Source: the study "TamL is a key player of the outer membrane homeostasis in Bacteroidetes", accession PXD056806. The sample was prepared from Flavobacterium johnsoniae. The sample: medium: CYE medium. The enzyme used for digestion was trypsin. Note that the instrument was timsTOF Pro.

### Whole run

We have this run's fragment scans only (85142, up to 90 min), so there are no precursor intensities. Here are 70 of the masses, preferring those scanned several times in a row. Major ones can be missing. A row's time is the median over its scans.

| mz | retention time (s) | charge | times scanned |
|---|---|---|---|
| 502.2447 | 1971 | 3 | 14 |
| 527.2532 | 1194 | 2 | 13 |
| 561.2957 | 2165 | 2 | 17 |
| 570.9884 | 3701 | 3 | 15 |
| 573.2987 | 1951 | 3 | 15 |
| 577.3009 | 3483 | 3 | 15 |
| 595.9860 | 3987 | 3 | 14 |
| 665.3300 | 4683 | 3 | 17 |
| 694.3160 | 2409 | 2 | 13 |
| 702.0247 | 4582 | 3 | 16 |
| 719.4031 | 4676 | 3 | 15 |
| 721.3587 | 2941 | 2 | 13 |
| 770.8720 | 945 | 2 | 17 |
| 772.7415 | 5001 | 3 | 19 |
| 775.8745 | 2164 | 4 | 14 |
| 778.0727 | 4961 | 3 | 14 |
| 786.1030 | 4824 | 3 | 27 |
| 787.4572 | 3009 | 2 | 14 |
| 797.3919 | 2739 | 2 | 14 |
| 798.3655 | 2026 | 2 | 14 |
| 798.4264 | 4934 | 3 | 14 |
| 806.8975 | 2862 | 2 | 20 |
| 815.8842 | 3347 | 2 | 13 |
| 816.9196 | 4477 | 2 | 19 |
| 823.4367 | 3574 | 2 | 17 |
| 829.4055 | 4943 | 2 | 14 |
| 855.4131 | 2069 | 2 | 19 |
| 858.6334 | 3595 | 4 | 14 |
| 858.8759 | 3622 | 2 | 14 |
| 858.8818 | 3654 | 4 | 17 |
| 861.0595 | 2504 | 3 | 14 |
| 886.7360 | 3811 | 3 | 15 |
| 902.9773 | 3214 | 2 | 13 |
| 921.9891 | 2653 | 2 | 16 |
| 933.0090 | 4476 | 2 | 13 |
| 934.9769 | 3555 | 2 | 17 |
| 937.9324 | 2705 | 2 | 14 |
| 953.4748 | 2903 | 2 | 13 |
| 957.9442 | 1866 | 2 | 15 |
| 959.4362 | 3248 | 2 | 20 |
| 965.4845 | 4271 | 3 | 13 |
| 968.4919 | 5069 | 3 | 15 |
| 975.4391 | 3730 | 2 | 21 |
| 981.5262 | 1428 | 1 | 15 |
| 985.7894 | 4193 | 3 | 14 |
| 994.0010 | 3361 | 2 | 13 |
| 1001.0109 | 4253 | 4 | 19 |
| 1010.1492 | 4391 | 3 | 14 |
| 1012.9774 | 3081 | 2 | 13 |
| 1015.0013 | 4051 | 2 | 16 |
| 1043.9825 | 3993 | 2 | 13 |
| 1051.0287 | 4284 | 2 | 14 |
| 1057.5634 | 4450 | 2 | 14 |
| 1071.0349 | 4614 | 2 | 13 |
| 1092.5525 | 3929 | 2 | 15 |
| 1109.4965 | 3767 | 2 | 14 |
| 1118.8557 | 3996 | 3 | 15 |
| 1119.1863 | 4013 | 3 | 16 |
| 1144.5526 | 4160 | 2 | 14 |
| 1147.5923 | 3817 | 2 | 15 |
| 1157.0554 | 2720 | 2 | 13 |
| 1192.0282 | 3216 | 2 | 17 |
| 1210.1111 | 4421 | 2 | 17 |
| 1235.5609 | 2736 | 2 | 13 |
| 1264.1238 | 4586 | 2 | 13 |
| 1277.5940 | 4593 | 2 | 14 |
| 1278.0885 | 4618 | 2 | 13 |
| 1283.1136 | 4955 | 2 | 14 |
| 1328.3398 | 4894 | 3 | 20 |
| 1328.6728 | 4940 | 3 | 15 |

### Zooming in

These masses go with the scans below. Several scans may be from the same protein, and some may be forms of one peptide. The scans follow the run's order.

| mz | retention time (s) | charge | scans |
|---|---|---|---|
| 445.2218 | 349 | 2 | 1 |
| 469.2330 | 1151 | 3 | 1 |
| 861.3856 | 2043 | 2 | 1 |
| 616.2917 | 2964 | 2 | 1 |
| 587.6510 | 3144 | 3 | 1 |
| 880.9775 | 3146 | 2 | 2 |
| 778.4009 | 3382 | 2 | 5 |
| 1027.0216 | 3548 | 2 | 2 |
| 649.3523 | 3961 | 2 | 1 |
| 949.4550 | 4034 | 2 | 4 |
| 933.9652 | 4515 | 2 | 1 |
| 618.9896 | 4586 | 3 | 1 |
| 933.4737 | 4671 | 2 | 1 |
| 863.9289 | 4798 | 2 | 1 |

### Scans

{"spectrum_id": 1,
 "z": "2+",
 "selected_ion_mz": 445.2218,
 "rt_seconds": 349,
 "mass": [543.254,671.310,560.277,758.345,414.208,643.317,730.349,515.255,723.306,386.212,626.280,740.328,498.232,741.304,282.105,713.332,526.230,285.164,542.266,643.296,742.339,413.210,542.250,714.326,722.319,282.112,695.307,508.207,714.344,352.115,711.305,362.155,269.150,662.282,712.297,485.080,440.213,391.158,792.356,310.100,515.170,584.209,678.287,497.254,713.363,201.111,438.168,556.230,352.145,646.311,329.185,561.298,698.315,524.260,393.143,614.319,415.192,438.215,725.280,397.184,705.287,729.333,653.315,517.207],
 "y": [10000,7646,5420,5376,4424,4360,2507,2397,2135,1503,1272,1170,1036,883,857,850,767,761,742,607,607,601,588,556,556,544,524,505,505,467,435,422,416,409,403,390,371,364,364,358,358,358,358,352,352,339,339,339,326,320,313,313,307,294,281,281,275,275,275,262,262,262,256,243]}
Sequence: RQEEQSI
Assignment confidence: 0.98
Source protein: Uncharacterized protein (SAMN05444388_102342, A0A1M6X823)
Interpreted peaks:
  285.164 b2
  414.208 b3
  543.254 b4
  671.310 b5
  758.345 b6
  329.185 y3-18
  397.184 b3-17
  526.230 b4-17
  740.328 b6-18
  741.304 b6-17
  386.212 a3
  515.255 a4
  643.317 a5
  730.349 a6

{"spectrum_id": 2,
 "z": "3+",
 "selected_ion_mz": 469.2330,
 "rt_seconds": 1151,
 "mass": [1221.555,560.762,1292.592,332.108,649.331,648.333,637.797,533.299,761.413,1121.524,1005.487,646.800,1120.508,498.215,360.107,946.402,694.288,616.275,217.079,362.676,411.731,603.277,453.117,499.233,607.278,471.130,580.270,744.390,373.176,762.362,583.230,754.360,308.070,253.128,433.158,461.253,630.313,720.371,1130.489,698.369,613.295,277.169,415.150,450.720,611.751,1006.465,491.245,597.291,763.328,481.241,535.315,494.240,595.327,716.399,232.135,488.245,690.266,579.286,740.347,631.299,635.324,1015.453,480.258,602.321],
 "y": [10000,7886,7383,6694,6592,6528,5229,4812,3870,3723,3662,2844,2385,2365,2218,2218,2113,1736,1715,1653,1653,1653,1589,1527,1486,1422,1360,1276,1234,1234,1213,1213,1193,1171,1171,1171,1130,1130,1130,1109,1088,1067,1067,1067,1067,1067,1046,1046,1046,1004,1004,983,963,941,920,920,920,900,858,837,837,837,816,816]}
Sequence: LATDDELDKETR
Assignment confidence: 0.99
Source protein: Uncharacterized membrane protein YccC (SAMN05444388_105274, A0A1M5P8F5)
Interpreted peaks:
  533.299 y4
  648.333 y5
  761.413 y6
  1005.487 y8
  1120.508 y9
  560.762 y9^2+
  1221.555 y10
  1292.592 y11
  646.800 y11^2+
  630.313 y5-18
  631.299 y5-17
  744.390 y6-17
  494.240 y8-18^2+
  637.797 y11-18^2+
  498.215 b5-18
  740.347 b7-18
  607.278 b11-18^2+
  217.079 internal TD
  332.108 internal TDD

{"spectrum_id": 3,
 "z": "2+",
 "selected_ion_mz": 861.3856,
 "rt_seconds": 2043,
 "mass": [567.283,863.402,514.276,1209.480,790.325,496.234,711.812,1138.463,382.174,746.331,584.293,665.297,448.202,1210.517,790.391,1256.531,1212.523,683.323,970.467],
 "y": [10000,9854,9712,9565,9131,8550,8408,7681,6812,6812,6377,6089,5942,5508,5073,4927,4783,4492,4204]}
Sequence: GLENVADNYPNSDEGK
Assignment confidence: 0.90
Source protein: Protein involved in gliding motility SprE (SAMN05444388_101895, A0A1M5HKA0)
Interpreted peaks:
  448.202 y4
  746.331 y7
  1138.463 y10
  1209.480 y11
  711.812 y13^2+
  584.293 b6
  496.234 b5-17
  567.283 b6-17
  1256.531 b12-18

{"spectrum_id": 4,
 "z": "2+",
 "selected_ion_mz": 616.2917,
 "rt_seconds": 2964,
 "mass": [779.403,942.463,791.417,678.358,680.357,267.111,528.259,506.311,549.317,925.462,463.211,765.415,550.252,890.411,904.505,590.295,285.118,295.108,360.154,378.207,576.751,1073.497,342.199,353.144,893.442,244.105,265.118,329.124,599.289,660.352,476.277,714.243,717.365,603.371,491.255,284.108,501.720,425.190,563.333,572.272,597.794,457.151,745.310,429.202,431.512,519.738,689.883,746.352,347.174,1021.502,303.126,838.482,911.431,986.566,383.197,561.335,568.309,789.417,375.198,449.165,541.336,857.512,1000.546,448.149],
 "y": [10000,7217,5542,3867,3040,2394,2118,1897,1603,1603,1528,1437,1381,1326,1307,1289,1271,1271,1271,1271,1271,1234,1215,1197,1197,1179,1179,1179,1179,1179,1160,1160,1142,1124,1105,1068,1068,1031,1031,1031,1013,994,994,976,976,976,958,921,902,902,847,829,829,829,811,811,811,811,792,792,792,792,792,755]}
Sequence: ASMYTEGFAVR
Assignment confidence: 0.99
Source protein: RemA (remA, A5FLS4)
Interpreted peaks:
  549.317 y5
  678.358 y6
  779.403 y7
  942.463 y8
  1073.497 y9
  660.352 y6-18
  528.259 y9-18^2+
  572.272 y10-17^2+

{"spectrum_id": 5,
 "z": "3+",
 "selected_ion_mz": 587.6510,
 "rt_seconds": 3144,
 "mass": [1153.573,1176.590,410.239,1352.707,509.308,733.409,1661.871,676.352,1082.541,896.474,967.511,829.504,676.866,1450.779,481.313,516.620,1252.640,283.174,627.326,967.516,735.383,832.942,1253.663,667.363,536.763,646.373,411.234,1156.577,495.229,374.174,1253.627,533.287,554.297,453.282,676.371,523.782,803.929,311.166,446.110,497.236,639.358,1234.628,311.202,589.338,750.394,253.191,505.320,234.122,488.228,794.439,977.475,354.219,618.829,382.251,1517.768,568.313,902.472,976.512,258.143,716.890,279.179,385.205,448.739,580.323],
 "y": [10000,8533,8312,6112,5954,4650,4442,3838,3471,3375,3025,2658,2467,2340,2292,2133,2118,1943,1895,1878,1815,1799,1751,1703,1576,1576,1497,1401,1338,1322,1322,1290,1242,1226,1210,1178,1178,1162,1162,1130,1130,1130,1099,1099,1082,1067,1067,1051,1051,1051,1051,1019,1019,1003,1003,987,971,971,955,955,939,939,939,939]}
Sequence: VGGPVVVADAYSLKEEK
Assignment confidence: 0.99
Source protein: PKD domain containing protein (Fjoh_1410, A5FK25)
Interpreted peaks:
  533.287 y4
  646.373 y5
  733.409 y6
  896.474 y7
  448.739 y7^2+
  967.511 y8
  1082.541 y9
  1153.573 y10
  1252.640 y11
  676.352 y12^2+
  1450.779 y13
  1661.871 y16
  410.239 b5
  509.308 b6
  794.439 b9
  258.143 y2-18
  1234.628 y11-18
  716.890 y13-18^2+
  481.313 a6
  385.205 internal VVAD

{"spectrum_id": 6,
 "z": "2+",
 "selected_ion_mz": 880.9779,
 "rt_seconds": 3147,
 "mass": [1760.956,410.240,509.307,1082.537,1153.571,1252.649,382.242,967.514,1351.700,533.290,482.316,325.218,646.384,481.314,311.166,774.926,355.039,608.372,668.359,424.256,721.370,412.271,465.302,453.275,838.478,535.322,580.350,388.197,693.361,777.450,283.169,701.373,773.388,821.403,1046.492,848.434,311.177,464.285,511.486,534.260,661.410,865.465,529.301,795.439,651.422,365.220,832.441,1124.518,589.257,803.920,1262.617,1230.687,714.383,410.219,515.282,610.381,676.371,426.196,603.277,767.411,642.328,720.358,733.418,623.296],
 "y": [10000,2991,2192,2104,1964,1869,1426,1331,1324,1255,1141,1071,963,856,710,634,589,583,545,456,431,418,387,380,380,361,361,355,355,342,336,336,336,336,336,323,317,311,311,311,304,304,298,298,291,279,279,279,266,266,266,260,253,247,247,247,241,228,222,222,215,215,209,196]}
Same neutral mass as scan 5, at another charge and at about the same time. Recurring here: that scan's b6, y4, y5, y6, y8, y9, y10 and y11.
Sequence: VGGPVVVADAYSLKEEK
Assignment confidence: 0.99
Source protein: PKD domain containing protein (Fjoh_1410, A5FK25)
Interpreted peaks:
  533.290 y4
  646.384 y5
  733.418 y6
  967.514 y8
  1082.537 y9
  1153.571 y10
  1252.649 y11
  1351.700 y12
  676.371 y12^2+
  311.166 b4
  410.240 b5
  509.307 b6
  608.372 b7
  865.465 b10
  515.282 y4-18
  661.410 b8-18
  382.242 a5
  481.314 a6

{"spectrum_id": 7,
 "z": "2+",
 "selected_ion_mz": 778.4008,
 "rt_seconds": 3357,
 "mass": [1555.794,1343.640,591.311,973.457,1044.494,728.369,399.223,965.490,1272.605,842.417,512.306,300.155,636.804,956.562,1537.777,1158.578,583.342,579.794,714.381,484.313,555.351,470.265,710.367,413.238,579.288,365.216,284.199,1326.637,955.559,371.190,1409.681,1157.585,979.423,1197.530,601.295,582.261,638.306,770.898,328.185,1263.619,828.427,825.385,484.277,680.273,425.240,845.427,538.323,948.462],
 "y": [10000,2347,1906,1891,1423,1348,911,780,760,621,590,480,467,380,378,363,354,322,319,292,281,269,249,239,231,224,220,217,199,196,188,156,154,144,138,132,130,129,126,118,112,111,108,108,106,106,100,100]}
Sequence: VLADLAMNHPEAFK
Assignment confidence: 0.99
Source protein: Large ribosomal subunit protein bL20 (rplT, A5FP04)
Interpreted peaks:
  365.216 y3
  591.311 y5
  728.369 y6
  842.417 y7
  973.457 y8
  1044.494 y9
  1157.585 y10
  579.288 y10^2+
  1272.605 y11
  636.804 y11^2+
  1343.640 y12
  284.199 b3
  399.223 b4
  512.306 b5
  583.342 b6
  714.381 b7
  828.427 b8
  965.490 b9
  1409.681 b13
  710.367 y6-18
  825.385 y7-17
  1326.637 y12-17
  948.462 b9-17
  484.313 a5
  555.351 a6
  1555.794 p
  300.155 internal LAD
  371.190 internal ADLA
  413.238 internal LADL
  579.794 y10^2+ isotope

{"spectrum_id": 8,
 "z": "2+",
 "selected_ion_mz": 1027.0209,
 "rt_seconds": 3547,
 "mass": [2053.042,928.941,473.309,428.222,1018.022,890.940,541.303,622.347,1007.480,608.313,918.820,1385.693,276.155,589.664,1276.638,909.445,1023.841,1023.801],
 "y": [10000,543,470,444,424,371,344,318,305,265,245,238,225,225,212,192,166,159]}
Sequence: INAEIETFKTESDSLVEK
Assignment confidence: 0.90
Source protein: Histone H1 (Fjoh_4365, A5FBN9)
Interpreted peaks:
  276.155 y2
  1007.480 y9
  428.222 b4
  541.303 b5
  1276.638 b11
  1018.022 p-18^2+

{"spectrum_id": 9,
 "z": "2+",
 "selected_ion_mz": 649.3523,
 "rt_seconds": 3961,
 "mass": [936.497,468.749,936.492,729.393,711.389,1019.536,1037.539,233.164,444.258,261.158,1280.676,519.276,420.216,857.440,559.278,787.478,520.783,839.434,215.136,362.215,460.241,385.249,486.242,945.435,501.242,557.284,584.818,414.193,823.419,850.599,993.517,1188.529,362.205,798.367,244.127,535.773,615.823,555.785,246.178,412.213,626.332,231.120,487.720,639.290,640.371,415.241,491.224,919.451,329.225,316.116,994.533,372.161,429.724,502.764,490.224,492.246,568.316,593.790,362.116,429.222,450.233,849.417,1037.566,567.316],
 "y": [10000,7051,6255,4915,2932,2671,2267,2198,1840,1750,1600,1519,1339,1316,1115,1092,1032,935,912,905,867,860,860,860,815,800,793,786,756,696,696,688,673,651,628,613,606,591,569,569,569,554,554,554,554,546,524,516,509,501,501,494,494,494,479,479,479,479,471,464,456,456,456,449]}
Sequence: FLTPQYYPLR
Assignment confidence: 0.99
Source protein: Uncharacterized membrane protein YccC (SAMN05444388_105274, A0A1M5P8F5)
Interpreted peaks:
  385.249 y3
  711.389 y5
  839.434 y6
  420.216 y6^2+
  936.492 y7
  468.749 y7^2+
  1037.539 y8
  519.276 y8^2+
  261.158 b2
  362.205 b3
  919.451 y7-17
  460.241 y7-17^2+
  1019.536 y8-18
  233.164 a2
  490.224 internal TPQY

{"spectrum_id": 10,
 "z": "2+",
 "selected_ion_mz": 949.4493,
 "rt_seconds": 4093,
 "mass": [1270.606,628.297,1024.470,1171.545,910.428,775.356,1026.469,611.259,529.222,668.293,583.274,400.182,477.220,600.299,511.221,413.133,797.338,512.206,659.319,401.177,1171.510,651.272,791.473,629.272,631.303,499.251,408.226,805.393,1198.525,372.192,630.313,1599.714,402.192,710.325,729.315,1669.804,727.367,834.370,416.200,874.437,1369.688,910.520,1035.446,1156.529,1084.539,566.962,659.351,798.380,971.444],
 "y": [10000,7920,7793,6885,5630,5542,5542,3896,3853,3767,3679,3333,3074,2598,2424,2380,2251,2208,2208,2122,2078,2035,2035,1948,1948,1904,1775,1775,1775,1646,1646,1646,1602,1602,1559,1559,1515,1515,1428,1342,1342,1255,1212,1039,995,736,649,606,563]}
Sequence: EVANDVVFNLEYNSER
Assignment confidence: 0.99
Source protein: DUF4290 domain-containing protein (SAMN05444388_103114, A0A1M5KLC8)
Interpreted peaks:
  668.293 y5
  797.338 y6
  910.428 y7
  1024.470 y8
  1171.545 y9
  1270.606 y10
  1369.688 y11
  1669.804 y14
  529.222 b5
  628.297 b6
  727.367 b7
  874.437 b8
  651.272 y5-17
  511.221 b5-18
  512.206 b5-17
  611.259 b6-17
  710.325 b7-17
  971.444 b9-17
  1084.539 b10-17
  600.299 a6
  400.182 internal VAND

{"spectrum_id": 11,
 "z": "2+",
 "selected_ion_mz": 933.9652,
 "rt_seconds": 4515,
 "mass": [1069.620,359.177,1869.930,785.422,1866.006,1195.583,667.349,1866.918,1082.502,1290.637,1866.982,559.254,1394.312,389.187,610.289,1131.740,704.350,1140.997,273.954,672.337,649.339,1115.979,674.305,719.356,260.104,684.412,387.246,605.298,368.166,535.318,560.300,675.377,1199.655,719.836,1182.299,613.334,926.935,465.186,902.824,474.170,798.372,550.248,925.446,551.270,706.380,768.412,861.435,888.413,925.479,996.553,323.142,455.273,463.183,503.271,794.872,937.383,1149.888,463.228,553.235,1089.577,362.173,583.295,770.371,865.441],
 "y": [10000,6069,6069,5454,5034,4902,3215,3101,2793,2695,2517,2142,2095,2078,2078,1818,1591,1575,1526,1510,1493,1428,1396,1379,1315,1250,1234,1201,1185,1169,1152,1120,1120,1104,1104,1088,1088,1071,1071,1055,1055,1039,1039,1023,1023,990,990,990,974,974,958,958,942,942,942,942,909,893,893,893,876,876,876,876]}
Sequence: unknown

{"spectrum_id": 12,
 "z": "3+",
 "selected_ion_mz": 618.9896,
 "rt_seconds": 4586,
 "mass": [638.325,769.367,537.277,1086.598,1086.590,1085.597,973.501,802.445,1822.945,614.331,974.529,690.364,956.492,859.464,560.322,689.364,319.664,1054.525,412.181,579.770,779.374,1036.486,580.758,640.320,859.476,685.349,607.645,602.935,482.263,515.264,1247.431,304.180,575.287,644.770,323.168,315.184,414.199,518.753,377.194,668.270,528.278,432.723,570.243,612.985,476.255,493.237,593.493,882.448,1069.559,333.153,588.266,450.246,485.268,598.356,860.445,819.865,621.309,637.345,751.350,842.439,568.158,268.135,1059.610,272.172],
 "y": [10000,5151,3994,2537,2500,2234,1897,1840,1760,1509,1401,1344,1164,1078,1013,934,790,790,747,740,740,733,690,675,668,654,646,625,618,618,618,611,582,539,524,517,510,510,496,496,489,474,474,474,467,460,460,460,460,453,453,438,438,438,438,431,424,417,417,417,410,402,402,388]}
Sequence: KNAFVEIGNLMTSFQR
Assignment confidence: 0.99
Source protein: Uncharacterized membrane protein YccC (SAMN05444388_105274, A0A1M5P8F5)
Interpreted peaks:
  450.246 y3
  537.277 y4
  638.325 y5
  319.664 y5^2+
  769.367 y6
  882.448 y7
  560.322 b5
  689.364 b6
  802.445 b7
  859.464 b8
  973.501 b9
  1086.598 b10
  751.350 y6-18
  432.723 y7-18^2+
  1036.486 y9-17
  518.753 y9-17^2+
  575.287 y10-17^2+
  842.439 b8-17
  956.492 b9-17
  1069.559 b10-17
  612.985 p-18^3+
  333.153 internal NAF
  414.199 internal EIGN

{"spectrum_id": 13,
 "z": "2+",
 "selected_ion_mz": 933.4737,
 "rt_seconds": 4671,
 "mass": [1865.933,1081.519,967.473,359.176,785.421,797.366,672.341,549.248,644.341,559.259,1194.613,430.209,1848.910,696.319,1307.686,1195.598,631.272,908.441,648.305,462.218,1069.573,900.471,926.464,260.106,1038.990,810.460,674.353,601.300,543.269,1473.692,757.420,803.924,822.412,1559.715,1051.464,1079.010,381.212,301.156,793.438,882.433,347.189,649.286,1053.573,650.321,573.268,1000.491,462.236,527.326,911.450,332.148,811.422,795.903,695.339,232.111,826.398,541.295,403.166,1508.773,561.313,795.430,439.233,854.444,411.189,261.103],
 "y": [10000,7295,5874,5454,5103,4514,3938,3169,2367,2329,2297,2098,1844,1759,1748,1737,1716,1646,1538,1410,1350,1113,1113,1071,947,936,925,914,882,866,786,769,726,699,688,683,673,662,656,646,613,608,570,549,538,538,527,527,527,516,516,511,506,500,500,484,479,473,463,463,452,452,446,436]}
Sequence: MQVAELLNGITFSDEAK
Assignment confidence: 0.99
Source protein: Methionyl-tRNA formyltransferase (fmt, A5FNN7)
Interpreted peaks:
  347.189 y3
  462.218 y4
  549.248 y5
  696.319 y6
  797.366 y7
  967.473 y9
  1081.519 y10
  1194.613 y11
  1307.686 y12
  803.924 y15^2+
  260.106 b2
  359.176 b3
  430.209 b4
  559.259 b5
  672.341 b6
  785.421 b7
  1069.573 b10
  882.433 b8-17
  232.111 a2
  644.341 a6
  1865.933 p

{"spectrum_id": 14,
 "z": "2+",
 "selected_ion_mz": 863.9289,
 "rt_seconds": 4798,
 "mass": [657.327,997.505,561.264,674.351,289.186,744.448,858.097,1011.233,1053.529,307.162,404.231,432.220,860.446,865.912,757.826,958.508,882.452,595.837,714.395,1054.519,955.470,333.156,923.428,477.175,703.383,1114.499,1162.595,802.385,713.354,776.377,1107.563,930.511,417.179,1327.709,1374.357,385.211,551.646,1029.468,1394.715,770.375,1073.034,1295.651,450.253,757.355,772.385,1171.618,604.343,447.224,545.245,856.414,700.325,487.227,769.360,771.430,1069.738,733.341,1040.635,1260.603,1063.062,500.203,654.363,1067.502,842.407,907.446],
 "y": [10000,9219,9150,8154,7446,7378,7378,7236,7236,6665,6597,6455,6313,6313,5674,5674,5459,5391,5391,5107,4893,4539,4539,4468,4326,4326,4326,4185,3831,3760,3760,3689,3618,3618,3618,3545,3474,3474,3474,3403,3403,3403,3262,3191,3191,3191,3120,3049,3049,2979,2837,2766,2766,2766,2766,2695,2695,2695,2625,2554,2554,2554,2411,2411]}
Compared with scan 12, the neutral mass is about 128.10 Da lighter. Shared peaks include that scan's y3, y6 and y7. Moved by the same mass: scan 12's b5 to 432.220 (b4 here), b6 to 561.264 (b5 here), b7 to 674.351 (b6 here), b10 to 958.508 (b9 here).
Sequence: NAFVEIGNLMTSFQR
Assignment confidence: 0.99
Source protein: Uncharacterized membrane protein YccC (SAMN05444388_105274, A0A1M5P8F5)
Interpreted peaks:
  450.253 y3
  769.360 y6
  882.452 y7
  1053.529 y9
  1295.651 y11
  1394.715 y12
  333.156 b3
  432.220 b4
  561.264 b5
  674.351 b6
  958.508 b9
  657.327 b6-17
  713.354 b7-18
  1260.603 b12-17
  404.231 a4
  930.511 a9
  447.224 internal AFVE

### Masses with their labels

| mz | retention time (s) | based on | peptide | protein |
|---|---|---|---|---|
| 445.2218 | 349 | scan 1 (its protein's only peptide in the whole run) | RQEEQSI | Uncharacterized protein (A0A1M6X823) (rests on one peptide) |
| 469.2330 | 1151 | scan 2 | LATDDELDKETR | Uncharacterized membrane protein YccC (A0A1M5P8F5) |
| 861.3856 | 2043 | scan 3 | GLENVADNYPNSDEGK | Protein involved in gliding motility SprE (A0A1M5HKA0) |
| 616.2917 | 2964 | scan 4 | ASMYTEGFAVR | remA |
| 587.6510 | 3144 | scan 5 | VGGPVVVADAYSLKEEK | PKD domain containing protein (A5FK25) |
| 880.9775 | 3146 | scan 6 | VGGPVVVADAYSLKEEK | PKD domain containing protein (A5FK25) |
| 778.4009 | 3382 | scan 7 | VLADLAMNHPEAFK | rplT |
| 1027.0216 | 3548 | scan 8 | INAEIETFKTESDSLVEK | Histone H1 (A5FBN9) |
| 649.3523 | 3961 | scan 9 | FLTPQYYPLR | Uncharacterized membrane protein YccC (A0A1M5P8F5) |
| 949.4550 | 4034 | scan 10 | EVANDVVFNLEYNSER | DUF4290 domain-containing protein (A0A1M5KLC8) |
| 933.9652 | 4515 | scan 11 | unlabelled | - |
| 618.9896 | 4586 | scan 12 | KNAFVEIGNLMTSFQR | Uncharacterized membrane protein YccC (A0A1M5P8F5) |
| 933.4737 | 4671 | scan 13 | MQVAELLNGITFSDEAK | fmt |
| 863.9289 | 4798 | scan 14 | NAFVEIGNLMTSFQR | Uncharacterized membrane protein YccC (A0A1M5P8F5) |

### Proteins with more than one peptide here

- Scans 2, 9, 12 and 14: 4 peptides of Uncharacterized membrane protein YccC (SAMN05444388_105274, A0A1M5P8F5). These scans cover residues 372-381, 580-595 and 692-703 of its 740 residues.